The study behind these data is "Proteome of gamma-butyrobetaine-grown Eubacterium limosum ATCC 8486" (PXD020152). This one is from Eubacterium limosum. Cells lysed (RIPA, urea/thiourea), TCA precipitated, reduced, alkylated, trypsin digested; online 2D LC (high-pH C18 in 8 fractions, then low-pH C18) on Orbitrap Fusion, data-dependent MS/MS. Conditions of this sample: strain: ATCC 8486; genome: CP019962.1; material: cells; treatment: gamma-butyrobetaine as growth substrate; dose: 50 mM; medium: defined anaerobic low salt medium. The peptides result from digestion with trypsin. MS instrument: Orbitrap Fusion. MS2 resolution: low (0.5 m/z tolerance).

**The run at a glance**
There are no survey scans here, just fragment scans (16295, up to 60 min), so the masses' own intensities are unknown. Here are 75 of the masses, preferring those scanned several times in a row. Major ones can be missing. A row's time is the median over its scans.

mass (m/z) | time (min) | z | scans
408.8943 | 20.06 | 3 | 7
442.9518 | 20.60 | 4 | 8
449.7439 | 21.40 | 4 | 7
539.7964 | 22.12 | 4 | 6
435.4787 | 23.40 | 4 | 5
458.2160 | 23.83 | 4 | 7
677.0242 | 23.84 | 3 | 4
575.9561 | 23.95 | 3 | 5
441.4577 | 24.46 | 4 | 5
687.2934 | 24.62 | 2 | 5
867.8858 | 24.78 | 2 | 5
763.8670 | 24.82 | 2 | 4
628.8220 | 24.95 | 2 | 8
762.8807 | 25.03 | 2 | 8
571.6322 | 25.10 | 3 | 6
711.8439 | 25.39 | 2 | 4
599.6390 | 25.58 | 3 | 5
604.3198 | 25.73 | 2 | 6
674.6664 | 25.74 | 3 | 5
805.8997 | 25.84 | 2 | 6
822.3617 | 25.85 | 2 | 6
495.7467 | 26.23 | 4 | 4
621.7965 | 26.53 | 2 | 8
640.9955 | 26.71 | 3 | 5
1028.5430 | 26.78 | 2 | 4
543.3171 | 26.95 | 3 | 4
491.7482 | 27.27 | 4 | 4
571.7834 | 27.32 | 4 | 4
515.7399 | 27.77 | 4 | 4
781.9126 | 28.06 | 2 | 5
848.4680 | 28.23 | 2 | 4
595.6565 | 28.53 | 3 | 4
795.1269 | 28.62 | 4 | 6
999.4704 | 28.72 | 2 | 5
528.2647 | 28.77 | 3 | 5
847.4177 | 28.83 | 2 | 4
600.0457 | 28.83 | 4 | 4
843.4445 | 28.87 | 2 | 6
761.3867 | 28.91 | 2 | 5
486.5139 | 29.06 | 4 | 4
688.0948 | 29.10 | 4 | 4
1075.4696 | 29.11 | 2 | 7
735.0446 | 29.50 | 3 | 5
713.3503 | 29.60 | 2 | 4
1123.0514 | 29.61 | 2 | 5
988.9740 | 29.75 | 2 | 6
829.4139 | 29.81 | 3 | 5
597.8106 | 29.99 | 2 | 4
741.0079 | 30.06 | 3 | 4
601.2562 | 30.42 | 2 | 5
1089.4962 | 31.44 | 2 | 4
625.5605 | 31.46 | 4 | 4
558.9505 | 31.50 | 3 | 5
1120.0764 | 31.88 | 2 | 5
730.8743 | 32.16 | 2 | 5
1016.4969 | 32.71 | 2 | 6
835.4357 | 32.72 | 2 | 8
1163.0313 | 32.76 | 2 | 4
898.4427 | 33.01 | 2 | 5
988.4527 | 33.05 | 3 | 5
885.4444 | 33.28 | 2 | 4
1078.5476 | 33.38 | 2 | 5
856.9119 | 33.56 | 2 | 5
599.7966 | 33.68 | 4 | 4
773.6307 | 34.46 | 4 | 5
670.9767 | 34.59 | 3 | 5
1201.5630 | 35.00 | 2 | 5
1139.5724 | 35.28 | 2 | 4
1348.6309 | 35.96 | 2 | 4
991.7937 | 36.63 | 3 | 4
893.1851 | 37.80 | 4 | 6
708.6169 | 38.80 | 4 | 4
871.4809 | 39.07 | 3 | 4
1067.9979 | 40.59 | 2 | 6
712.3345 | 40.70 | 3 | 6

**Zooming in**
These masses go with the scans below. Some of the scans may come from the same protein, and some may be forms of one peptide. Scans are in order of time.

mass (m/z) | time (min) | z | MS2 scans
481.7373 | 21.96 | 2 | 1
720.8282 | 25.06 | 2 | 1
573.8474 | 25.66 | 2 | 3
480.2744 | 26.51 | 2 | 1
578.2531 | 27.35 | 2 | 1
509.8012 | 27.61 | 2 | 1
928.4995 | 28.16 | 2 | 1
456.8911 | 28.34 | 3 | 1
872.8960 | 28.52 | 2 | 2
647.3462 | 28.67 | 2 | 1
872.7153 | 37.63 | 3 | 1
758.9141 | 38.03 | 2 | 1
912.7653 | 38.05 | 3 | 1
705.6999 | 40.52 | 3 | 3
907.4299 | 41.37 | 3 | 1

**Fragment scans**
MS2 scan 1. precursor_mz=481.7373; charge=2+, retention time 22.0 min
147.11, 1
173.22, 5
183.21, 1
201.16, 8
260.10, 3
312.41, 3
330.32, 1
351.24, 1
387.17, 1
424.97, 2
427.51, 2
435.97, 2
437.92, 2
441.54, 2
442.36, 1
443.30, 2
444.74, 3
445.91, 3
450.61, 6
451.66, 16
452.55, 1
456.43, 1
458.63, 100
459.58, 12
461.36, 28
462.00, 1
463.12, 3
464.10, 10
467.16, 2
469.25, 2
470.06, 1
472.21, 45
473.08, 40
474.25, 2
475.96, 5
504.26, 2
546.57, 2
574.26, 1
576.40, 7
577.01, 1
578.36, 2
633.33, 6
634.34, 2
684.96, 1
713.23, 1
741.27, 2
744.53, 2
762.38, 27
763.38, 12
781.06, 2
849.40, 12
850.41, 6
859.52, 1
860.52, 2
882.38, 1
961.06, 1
Putative peptide: LSEEDELK
Assignment confidence: 0.99
Ion assignments: a2+ at 173.22; b2+ at 201.16; y2+ at 260.10; y4+ at 504.26; y5+ at 633.33; y5+ M+1 at 634.34; y6+ at 762.38; y6+ M+1 at 763.38; y7+ at 849.40; y7+ M+1 at 850.41

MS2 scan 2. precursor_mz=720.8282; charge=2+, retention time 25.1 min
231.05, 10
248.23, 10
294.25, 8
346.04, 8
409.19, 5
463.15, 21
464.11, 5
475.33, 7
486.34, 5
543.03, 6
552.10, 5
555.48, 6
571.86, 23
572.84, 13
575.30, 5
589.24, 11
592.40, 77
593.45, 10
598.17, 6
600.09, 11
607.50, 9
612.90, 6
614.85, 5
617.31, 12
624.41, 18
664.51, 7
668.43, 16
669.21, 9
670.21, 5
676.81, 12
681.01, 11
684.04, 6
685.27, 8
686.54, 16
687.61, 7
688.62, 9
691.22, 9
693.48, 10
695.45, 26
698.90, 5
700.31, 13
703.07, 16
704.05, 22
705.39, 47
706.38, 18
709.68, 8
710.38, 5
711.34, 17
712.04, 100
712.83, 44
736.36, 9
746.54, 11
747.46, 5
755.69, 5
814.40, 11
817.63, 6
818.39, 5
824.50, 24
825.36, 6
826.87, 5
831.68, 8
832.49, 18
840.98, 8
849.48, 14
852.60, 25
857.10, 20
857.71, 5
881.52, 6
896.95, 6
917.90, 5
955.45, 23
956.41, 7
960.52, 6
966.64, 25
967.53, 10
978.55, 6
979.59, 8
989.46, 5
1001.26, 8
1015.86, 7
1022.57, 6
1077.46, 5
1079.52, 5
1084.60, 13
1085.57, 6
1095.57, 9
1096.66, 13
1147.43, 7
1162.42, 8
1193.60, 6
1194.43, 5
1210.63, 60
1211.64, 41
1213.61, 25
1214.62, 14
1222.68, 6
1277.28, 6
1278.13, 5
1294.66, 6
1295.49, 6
Putative peptide: TEDENFIENTTK
Assignment confidence: 0.99
Ion assignments: b2+ at 231.05; y2+ at 248.23; b3+ at 346.04; y4+ at 463.15; y4+ M+1 at 464.11; b4+ at 475.33; y5-NH3+ at 575.30; b5+ at 589.24; y5+ at 592.40; y5+ M+1 at 593.45; y6+ at 705.39; y6+ M+1 at 706.38; parent-H2O++ at 712.04; b6+ at 736.36; b7-NH3+ at 832.49; b7+ at 849.48; y7+ at 852.60; b8-H2O+ at 960.52; y8+ at 966.64; y8+ M+1 at 967.53; b8+ at 978.55; y9+ at 1095.57; y10+ at 1210.63; y10+ M+1 at 1211.64; b11+ at 1294.66

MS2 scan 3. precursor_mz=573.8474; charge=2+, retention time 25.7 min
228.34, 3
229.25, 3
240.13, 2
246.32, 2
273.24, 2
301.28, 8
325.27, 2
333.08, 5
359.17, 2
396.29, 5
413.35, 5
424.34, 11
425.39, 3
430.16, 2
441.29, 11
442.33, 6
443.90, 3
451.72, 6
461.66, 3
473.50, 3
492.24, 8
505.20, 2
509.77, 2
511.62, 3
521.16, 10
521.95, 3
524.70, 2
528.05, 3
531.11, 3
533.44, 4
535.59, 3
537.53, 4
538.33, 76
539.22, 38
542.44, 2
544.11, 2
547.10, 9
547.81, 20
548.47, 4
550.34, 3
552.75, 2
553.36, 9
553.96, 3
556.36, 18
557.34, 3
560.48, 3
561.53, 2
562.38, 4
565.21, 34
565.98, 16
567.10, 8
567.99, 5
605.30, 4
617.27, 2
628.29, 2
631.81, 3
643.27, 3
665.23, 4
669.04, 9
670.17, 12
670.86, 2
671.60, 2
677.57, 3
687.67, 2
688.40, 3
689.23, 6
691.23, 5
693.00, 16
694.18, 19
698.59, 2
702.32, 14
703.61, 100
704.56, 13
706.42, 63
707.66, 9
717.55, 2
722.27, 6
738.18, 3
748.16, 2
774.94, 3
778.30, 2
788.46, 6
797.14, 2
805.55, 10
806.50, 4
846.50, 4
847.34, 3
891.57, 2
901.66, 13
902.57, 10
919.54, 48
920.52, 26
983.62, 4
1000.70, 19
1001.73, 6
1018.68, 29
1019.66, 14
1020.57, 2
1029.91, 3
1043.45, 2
Putative peptide: KVNVPSYLVK
Assignment confidence: 0.99
Ion assignments: b3-NH3+ at 325.27; a4+ at 413.35; b4-NH3+ at 424.34; b4-NH3+ M+1 at 425.39; b4+ at 441.29; b5+ at 538.33; parent-H2O++ at 565.21; y6-H2O+ at 688.40; y6+ at 706.42; y7+ at 805.55; y7+ M+1 at 806.50; b8+ at 901.66; y8+ at 919.54; y8+ M+1 at 920.52; b9-NH3+ at 983.62; b9+ at 1000.70; b9+ M+1 at 1001.73; y9+ at 1018.68; y9+ M+1 at 1019.66

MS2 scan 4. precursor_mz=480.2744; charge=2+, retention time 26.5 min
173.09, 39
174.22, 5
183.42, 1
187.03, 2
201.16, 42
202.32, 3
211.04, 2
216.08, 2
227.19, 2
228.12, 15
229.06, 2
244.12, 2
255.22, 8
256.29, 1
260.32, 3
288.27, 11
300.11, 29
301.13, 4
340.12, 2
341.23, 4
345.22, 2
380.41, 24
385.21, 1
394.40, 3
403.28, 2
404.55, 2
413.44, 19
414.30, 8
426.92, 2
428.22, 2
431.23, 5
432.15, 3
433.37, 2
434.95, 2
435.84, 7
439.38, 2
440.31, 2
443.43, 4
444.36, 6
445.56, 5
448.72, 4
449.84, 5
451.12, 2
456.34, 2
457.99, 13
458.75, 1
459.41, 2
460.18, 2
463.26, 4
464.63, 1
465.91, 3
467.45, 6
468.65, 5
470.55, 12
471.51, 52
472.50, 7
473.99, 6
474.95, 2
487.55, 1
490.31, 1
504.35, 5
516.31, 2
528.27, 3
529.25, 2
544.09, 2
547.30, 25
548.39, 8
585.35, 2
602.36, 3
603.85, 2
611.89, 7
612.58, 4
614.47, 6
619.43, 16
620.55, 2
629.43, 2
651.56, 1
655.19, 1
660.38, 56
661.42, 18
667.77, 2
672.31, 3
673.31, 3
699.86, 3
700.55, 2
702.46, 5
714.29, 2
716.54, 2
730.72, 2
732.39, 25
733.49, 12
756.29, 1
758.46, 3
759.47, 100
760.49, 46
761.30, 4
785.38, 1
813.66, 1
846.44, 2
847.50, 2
Putative peptide: SIVIN(+0.98)GDLK
Assignment confidence: 0.99
Ion assignments: a2+ at 173.09; b2+ at 201.16; y2+ at 260.32; b3+ at 300.11; y7++ at 380.41; b4+ at 413.44; parent-H2O++ at 471.51; b5+ at 528.27; y5+ at 547.30; y5+ M+1 at 548.39; b6+ at 585.35; y6+ at 660.38; y6+ M+1 at 661.42; y7+ at 759.47; y7+ M+1 at 760.49

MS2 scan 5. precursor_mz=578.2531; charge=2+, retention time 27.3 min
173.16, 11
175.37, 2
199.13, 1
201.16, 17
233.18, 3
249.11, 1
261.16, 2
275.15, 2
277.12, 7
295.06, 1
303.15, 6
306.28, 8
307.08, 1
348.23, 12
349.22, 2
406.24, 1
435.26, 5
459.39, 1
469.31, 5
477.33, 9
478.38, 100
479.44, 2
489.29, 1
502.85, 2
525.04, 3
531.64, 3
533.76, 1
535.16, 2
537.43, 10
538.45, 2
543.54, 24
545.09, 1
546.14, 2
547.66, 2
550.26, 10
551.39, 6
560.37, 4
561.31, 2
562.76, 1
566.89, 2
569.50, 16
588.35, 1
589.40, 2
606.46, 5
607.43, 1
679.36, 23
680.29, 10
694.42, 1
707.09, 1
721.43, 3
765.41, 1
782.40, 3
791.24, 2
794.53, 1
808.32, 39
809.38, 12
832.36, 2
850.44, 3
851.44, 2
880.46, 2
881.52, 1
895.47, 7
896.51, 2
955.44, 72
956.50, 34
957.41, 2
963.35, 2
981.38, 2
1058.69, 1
Putative peptide: SLFEEDEMR
Assignment confidence: 0.99
Ion assignments: a2+ at 173.16; b2+ at 201.16; y2+ at 306.28; b3+ at 348.23; y3+ at 435.26; y7-H2O++ at 469.31; b4+ at 477.33; y7++ at 478.38; y4+ at 550.26; parent-H2O++ at 569.50; b5+ at 606.46; b5+ M+1 at 607.43; y5+ at 679.36; y5+ M+1 at 680.29; b6+ at 721.43; y6+ at 808.32; y6+ M+1 at 809.38; b7+ at 850.44; b7+ M+1 at 851.44; y7+ at 955.44; y7+ M+1 at 956.50; b8+ at 981.38

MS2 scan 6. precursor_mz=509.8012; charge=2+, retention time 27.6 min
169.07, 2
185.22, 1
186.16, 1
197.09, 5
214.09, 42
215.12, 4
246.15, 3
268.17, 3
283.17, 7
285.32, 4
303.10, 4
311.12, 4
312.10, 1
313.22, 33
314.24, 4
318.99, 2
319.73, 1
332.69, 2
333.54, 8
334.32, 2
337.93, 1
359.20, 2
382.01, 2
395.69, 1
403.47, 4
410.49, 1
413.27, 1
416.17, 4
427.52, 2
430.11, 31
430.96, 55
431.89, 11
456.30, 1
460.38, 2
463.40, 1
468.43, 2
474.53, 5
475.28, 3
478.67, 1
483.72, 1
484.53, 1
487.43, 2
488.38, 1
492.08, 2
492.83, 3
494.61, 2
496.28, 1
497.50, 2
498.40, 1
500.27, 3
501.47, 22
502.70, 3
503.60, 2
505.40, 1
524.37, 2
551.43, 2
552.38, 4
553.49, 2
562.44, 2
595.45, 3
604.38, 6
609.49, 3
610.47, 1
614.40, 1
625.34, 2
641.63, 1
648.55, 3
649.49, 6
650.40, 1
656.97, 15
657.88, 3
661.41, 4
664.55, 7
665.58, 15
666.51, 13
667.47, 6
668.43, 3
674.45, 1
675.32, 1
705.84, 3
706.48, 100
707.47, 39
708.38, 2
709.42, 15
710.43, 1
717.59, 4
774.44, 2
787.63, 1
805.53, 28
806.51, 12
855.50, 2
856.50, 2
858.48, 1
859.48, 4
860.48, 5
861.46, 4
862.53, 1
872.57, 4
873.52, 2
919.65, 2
Against scan 3, the neutral mass is about 128.09 Da lighter. Recurring here: that scan's y6+, y7+ and y8+. Moved by the same mass: that scan's b4+ to 313.22 (b3+ here), b9+ to 872.57 (b8+ here).
Putative peptide: VNVPSYLVK
Assignment confidence: 0.99
Ion assignments: b2-NH3+ at 197.09; b2+ at 214.09; y2+ at 246.15; a3+ at 285.32; b3+ at 313.22; b5+ at 497.50; y5+ at 609.49; y5+ M+1 at 610.47; y6+ at 706.48; y6+ M+1 at 707.47; y7+ at 805.53; y7+ M+1 at 806.51; b8-NH3+ at 855.50; b8+ at 872.57; b8+ M+1 at 873.52; y8+ at 919.65

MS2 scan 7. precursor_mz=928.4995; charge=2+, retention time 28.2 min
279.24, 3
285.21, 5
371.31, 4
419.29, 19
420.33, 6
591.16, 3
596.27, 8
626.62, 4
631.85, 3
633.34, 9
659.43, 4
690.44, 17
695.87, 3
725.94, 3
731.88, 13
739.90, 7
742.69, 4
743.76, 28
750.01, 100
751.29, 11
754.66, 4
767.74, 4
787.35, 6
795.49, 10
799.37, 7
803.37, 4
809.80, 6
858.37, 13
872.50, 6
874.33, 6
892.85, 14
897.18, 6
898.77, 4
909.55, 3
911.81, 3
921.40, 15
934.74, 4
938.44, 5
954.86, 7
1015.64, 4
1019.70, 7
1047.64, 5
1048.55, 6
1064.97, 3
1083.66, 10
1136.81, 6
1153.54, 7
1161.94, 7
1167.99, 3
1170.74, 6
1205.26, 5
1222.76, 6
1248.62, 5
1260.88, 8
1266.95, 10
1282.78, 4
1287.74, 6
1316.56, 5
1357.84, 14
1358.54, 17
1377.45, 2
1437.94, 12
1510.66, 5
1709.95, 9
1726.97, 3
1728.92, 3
Putative peptide: LAGEKPVNIMLVGDSGAGK
Assignment confidence: 0.99
Ion assignments: b4+ at 371.31; y5+ at 419.29; y5+ M+1 at 420.33; b6+ at 596.27; b12++ at 633.34; y8+ at 690.44; y15++ at 743.76; y10+ at 934.74; y11+ at 1047.64; y13+ at 1260.88; y14+ at 1357.84; b14+ at 1437.94; b18+ at 1709.95

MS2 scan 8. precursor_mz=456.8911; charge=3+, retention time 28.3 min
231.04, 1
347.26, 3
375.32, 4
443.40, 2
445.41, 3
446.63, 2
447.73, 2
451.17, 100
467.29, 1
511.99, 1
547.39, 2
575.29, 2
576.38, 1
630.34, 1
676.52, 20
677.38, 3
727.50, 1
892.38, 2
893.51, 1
Putative peptide: QFAHYFDLAEK
Assignment confidence: 0.99
Ion assignments: parent-H2O+++ at 451.17; y5+ at 575.29; y5+ M+1 at 576.38

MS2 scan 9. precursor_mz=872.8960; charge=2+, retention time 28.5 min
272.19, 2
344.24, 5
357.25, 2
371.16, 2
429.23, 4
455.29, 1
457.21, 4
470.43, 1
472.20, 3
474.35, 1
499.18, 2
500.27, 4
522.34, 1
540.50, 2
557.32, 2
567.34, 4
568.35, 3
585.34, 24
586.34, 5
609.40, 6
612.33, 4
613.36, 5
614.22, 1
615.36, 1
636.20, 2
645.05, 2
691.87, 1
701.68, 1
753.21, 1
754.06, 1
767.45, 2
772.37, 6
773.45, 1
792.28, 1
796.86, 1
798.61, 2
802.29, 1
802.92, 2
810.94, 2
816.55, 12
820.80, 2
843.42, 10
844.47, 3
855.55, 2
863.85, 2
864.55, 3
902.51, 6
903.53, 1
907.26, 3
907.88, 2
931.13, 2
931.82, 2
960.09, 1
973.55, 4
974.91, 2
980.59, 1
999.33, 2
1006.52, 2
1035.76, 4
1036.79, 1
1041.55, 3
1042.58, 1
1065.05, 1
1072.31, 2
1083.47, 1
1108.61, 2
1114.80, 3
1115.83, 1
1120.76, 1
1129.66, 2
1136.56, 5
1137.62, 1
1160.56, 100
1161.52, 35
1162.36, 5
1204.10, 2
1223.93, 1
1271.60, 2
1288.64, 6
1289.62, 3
Putative peptide: LDDLQPGYAYSTMDR
Assignment confidence: 0.99
Ion assignments: b3+ at 344.24; a4+ at 429.23; b4+ at 457.21; b5-H2O+ at 567.34; b5+ at 585.34; b5+ M+1 at 586.34; y5+ at 609.40; y11++ at 645.05; y6+ at 772.37; y6+ M+1 at 773.45; y14++ at 816.55; y7+ at 843.42; y7+ M+1 at 844.47; b8+ at 902.51; b8+ M+1 at 903.53; b9+ at 973.55; y8+ at 1006.52; b10+ at 1136.56; b10+ M+1 at 1137.62; y10+ at 1160.56; y10+ M+1 at 1161.52; y11+ at 1288.64; y11+ M+1 at 1289.62

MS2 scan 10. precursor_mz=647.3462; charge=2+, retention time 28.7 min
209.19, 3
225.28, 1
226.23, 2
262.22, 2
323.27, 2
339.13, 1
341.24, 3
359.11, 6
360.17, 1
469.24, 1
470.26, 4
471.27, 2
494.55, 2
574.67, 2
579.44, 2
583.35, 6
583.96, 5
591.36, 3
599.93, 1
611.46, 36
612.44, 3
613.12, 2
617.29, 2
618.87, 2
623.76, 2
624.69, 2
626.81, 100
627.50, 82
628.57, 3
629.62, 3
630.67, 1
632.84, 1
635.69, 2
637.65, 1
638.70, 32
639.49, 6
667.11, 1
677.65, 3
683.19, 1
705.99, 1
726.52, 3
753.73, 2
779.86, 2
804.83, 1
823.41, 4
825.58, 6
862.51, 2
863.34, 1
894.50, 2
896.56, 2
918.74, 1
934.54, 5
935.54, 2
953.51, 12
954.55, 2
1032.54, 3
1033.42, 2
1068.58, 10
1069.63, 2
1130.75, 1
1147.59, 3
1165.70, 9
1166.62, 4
Putative peptide: KPDGAVFFGLDK
Assignment confidence: 0.99
Ion assignments: b2-NH3+ at 209.19; b2+ at 226.23; y2+ at 262.22; b3-H2O+ at 323.27; b3+ at 341.24; y11++ at 583.35; parent-H2O++ at 638.70; y6+ at 726.52; y7+ at 825.58; b8+ at 862.51; b8+ M+1 at 863.34; y9+ at 953.51; y9+ M+1 at 954.55; b10+ at 1032.54; b10+ M+1 at 1033.42; y10+ at 1068.58; y10+ M+1 at 1069.63; y11+ at 1165.70; y11+ M+1 at 1166.62

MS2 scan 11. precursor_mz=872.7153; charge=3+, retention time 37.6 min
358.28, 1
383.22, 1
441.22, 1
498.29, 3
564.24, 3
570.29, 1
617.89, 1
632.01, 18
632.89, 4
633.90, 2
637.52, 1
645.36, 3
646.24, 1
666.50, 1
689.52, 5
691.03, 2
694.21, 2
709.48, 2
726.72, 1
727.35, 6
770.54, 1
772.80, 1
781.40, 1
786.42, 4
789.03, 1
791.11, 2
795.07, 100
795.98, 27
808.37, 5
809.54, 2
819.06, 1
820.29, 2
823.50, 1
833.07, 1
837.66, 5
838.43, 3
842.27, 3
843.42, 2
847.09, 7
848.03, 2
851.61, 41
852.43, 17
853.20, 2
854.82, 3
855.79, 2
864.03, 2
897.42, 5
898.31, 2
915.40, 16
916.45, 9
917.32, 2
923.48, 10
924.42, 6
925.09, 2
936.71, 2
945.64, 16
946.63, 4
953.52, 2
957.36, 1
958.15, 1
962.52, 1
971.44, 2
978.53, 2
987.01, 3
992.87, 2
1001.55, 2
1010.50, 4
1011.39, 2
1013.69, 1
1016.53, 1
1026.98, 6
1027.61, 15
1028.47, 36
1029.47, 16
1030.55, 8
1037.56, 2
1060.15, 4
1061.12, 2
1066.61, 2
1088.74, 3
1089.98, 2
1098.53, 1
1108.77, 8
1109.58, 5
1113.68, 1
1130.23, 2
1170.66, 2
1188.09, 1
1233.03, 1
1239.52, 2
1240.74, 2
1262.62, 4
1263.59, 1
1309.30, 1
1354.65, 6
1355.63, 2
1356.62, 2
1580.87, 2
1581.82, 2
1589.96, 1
Putative peptide: EDGVYYGMLPNDPEIDYFGYMK
Assignment confidence: 0.99
Ion assignments: y4+ at 498.29; b5+ at 564.24; y10++ at 632.01; y5+ at 645.36; y5+ M+1 at 646.24; y11++ at 689.52; b6+ at 727.35; b14++ at 791.11; y13++ at 795.07; y6+ at 808.37; y6+ M+1 at 809.54; y14++ at 851.61; b8-H2O+ at 897.42; b8-H2O+ M+1 at 898.31; b8+ at 915.40; b8+ M+1 at 916.45; y7+ at 923.48; y7+ M+1 at 924.42; y16++ at 945.64; b9-H2O+ at 1010.50; b9-H2O+ M+1 at 1011.39; y17++ at 1026.98; b9+ at 1028.47; b9+ M+1 at 1029.47; b18++ at 1060.15; b19++ at 1088.74; y18++ at 1108.77; y10+ at 1262.62; y10+ M+1 at 1263.59; b12+ at 1354.65; b12+ M+1 at 1355.63

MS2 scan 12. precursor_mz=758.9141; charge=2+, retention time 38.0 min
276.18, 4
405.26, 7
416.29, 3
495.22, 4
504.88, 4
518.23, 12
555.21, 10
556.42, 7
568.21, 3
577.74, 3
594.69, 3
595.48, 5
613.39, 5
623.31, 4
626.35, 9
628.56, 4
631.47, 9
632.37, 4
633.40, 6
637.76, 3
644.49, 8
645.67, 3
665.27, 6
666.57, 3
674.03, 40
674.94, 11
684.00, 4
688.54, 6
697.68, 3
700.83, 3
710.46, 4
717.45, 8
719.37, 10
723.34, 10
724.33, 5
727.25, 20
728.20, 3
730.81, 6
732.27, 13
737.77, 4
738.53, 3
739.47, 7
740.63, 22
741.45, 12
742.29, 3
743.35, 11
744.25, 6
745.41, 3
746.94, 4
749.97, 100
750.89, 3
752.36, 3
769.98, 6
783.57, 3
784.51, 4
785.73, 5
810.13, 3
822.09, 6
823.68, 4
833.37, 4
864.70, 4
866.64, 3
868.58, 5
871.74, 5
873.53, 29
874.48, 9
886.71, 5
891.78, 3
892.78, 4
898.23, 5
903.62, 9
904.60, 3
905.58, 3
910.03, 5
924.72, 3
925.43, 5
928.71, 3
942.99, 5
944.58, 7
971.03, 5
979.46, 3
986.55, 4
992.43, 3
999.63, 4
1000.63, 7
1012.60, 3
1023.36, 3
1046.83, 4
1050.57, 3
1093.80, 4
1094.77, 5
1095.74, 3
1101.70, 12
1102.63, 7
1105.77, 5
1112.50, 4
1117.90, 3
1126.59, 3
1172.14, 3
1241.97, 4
Putative peptide: GITGSN(+0.98)LLEILETR
Assignment confidence: 0.99
Ion assignments: y2+ at 276.18; y3+ at 405.26; b5+ at 416.29; y4+ at 518.23; y5-H2O+ at 613.39; b7-H2O+ at 626.35; y5+ at 631.47; y5+ M+1 at 632.37; y12++ at 674.03; b8-H2O+ at 739.47; y6-NH3+ at 743.35; y6-NH3+ M+1 at 744.25; parent-H2O++ at 749.97; b9-H2O+ at 868.58; y7+ at 873.53; y7+ M+1 at 874.48; y8+ at 986.55; b10+ at 999.63; b11-H2O+ at 1094.77; y9+ at 1101.70; y9+ M+1 at 1102.63

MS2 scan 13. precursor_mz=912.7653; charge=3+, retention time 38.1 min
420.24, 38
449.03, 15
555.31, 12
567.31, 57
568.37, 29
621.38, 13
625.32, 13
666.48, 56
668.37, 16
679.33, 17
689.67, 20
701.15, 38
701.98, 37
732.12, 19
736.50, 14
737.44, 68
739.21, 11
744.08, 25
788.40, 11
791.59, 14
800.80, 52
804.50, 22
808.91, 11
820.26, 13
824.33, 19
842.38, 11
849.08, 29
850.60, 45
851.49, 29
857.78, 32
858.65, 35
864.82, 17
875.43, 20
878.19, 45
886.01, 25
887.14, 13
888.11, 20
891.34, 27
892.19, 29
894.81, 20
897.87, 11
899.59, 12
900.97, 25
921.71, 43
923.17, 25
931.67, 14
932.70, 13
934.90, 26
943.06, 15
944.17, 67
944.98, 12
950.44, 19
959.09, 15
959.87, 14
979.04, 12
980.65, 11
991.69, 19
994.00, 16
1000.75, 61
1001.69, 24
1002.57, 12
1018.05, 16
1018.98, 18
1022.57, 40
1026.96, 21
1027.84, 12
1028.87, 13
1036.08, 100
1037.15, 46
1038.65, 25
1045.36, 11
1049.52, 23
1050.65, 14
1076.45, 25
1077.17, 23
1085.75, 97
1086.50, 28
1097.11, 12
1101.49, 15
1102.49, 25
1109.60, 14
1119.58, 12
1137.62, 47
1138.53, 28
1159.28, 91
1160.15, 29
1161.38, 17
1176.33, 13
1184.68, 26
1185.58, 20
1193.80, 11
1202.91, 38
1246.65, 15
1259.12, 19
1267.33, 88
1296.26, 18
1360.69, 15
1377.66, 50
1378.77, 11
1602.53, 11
Putative peptide: IDDAHAPIEM(+15.99)FDDLDTALAVFSEGK
Assignment confidence: 0.98
Ion assignments: y4+ at 420.24; b10++ at 555.31; y5+ at 567.31; y5+ M+1 at 568.37; y6+ at 666.48; y7+ at 737.44; b13++ at 744.08; b14-H2O++ at 791.59; b14++ at 800.80; b15-H2O++ at 849.08; y8+ at 850.60; y8+ M+1 at 851.49; b15++ at 857.78; y16++ at 888.11; b16-H2O++ at 899.59; y9+ at 921.71; b17++ at 944.17; b18-H2O++ at 991.69; b18++ at 1000.75; y10+ at 1022.57; b19++ at 1036.08; b20++ at 1085.75; b10+ at 1109.60; y11-H2O+ at 1119.58; y11+ at 1137.62; y11+ M+1 at 1138.53; b21++ at 1159.28; b22++ at 1202.91; b23++ at 1267.33

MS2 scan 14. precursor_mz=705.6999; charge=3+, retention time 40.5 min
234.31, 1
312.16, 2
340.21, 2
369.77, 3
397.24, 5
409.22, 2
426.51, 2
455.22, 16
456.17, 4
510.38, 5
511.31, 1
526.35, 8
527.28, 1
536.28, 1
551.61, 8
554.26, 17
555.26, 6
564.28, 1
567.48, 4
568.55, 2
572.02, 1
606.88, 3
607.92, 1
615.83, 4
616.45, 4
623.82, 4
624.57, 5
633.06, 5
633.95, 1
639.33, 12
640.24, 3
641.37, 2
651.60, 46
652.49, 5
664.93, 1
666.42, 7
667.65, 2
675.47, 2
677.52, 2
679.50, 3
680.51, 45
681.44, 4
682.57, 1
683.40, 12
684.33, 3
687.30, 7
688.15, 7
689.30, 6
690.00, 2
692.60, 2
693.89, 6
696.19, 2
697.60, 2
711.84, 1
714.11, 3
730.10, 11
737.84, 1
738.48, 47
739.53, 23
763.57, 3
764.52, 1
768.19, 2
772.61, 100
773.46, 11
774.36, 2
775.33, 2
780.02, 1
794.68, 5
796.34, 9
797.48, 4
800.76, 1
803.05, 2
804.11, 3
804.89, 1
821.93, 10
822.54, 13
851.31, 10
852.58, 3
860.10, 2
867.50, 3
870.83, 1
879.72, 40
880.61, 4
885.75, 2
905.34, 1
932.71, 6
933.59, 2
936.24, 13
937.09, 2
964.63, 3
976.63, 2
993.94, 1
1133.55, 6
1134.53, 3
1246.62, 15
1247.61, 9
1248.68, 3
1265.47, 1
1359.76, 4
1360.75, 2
Putative peptide: EDIDVEIAEHLIVELYSK
Assignment confidence: 0.99
Ion assignments: b3-H2O+ at 340.21; y6++ at 369.77; y3+ at 397.24; b4-H2O+ at 455.22; b4-H2O+ M+1 at 456.17; y4+ at 510.38; y4+ M+1 at 511.31; y9++ at 551.61; b5-H2O+ at 554.26; b5-H2O+ M+1 at 555.26; y10++ at 615.83; b11++ at 633.06; y5+ at 639.33; y5+ M+1 at 640.24; y11++ at 651.60; b12-H2O++ at 680.51; b6-H2O+ at 683.40; b6-H2O+ M+1 at 684.33; b13-H2O++ at 730.10; y6+ at 738.48; y6+ M+1 at 739.53; y13++ at 772.61; b7-H2O+ at 796.34; b7-H2O+ M+1 at 797.48; y14++ at 821.93; y7+ or b15-H2O++ at 851.31; b8-H2O+ at 867.50; y15++ at 879.72; y16++ at 936.24; y8+ at 964.63; b10-H2O+ at 1133.55; b10-H2O+ M+1 at 1134.53; b11-H2O+ at 1246.62; b11-H2O+ M+1 at 1247.61

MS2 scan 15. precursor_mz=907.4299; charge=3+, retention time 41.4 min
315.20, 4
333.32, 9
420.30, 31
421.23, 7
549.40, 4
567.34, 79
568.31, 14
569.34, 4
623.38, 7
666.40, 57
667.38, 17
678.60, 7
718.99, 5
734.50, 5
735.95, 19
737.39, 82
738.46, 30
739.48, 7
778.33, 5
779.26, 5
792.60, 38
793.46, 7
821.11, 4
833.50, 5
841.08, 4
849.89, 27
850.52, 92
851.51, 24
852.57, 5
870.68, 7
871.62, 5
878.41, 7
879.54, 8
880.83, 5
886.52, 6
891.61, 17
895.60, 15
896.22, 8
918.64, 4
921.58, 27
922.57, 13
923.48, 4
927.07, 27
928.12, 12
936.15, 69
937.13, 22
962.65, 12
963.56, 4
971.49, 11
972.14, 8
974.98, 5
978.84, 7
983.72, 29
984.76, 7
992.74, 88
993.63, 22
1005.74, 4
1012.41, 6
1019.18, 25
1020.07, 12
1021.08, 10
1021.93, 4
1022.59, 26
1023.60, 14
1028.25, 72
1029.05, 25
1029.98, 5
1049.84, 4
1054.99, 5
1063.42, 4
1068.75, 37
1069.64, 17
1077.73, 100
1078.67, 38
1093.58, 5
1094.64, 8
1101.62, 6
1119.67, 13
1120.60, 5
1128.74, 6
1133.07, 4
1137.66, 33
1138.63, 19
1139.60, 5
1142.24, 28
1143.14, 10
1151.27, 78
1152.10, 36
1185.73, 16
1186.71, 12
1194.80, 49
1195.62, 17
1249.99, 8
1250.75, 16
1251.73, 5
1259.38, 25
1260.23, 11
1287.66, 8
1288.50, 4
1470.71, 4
Relative to scan 13, the neutral mass is about 16.01 Da lighter. Shared peaks include that scan's y4+, y5+, y6+, y7+, y8+, y9+, y10+ and y11+. Shifted by that mass, divided by the ion's charge: scan 13's b10+ to 1093.58, b13++ to 735.95, b14++ to 792.60, b15++ to 849.89, b17++ to 936.15.
Putative peptide: IDDAHAPIEMFDDLDTALAVFSEGK
Assignment confidence: 0.99
Ion assignments: y3-H2O+ at 315.20; y3+ at 333.32; y4+ at 420.30; y4+ M+1 at 421.23; y5-H2O+ at 549.40; y5+ at 567.34; y5+ M+1 at 568.31; b6+ at 623.38; y6+ at 666.40; y6+ M+1 at 667.38; b12++ at 678.60; b13++ at 735.95; y7+ at 737.39; y7+ M+1 at 738.46; b14++ at 792.60; b15++ at 849.89; y8+ at 850.52; y8+ M+1 at 851.51; b16-H2O++ at 891.61; y9+ at 921.58; y9+ M+1 at 922.57; b17-H2O++ at 927.07; b17++ at 936.15; b9+ at 962.65; b9+ M+1 at 963.56; b18-H2O++ at 983.72; b18++ at 992.74; b19-H2O++ at 1019.18; y10+ at 1022.59; y10+ M+1 at 1023.60; b19++ at 1028.25; b20-H2O++ at 1068.75; b20++ at 1077.73; b10+ at 1093.58; y11-H2O+ at 1119.67; y11+ at 1137.66; y11+ M+1 at 1138.63; b21-H2O++ at 1142.24; b21++ at 1151.27; b22-H2O++ at 1185.73; b22++ at 1194.80; y12+ at 1250.75; y12+ M+1 at 1251.73; b23++ at 1259.38; b24++ at 1287.66; b13+ at 1470.71

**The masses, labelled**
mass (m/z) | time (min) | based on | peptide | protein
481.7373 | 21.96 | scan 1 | LSEEDELK | DUF3037 family protein (A0AAC9W585)
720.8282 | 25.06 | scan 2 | TEDENFIENTTK | DUF3037 family protein (A0AAC9W585)
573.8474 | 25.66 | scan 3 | KVNVPSYLVK | rpsD
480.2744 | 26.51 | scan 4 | SIVIN(+0.98)GDLK | Phosphoenolpyruvate carboxykinase (A0ABT5UR66)
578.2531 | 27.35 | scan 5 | SLFEEDEMR | Phosphoenolpyruvate carboxykinase (A0ABT5UR66)
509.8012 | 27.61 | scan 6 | VNVPSYLVK | rpsD
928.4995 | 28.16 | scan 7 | LAGEKPVNIMLVGDSGAGK | Phosphoenolpyruvate carboxykinase (A0ABT5UR66)
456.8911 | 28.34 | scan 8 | QFAHYFDLAEK | rpsD
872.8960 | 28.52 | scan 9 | LDDLQPGYAYSTMDR | Phosphoenolpyruvate carboxykinase (A0ABT5UR66)
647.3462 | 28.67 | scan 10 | KPDGAVFFGLDK | Phosphoenolpyruvate carboxykinase (A0ABT5UR66)
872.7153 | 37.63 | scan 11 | EDGVYYGMLPNDPEIDYFGYMK | Phosphoenolpyruvate carboxykinase (A0ABT5UR66)
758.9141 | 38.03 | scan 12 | GITGSN(+0.98)LLEILETR | rpsD
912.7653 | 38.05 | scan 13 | IDDAHAPIEM(+15.99)FDDLDTALAVFSEGK | Phosphoenolpyruvate carboxykinase (A0ABT5UR66)
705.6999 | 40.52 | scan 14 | EDIDVEIAEHLIVELYSK | rpsD
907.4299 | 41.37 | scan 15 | IDDAHAPIEMFDDLDTALAVFSEGK | Phosphoenolpyruvate carboxykinase (A0ABT5UR66)

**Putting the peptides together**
- Scans 1 and 2: 2 peptides of DUF3037 family protein (B2M23_20735, A0AAC9W585). These scans cover residues 105-116 and 129-136 of its 258 residues.
- Scans 3, 6, 8, 12 and 14: 5 peptides of Small ribosomal subunit protein uS4 (rpsD, A0AAC9QTD9). These scans cover residues 74-84, 87-100, 132-141 and 192-209 of its 209 residues.
- Scans 4, 5, 7, 9, 10, 11, 13 and 15: 7 peptides of Phosphoenolpyruvate carboxykinase (PTZ04_14335, A0ABT5UR66). These scans cover residues 9-17, 288-308, 314-335, 363-381, 430-444 and 485-509 of its 589 residues.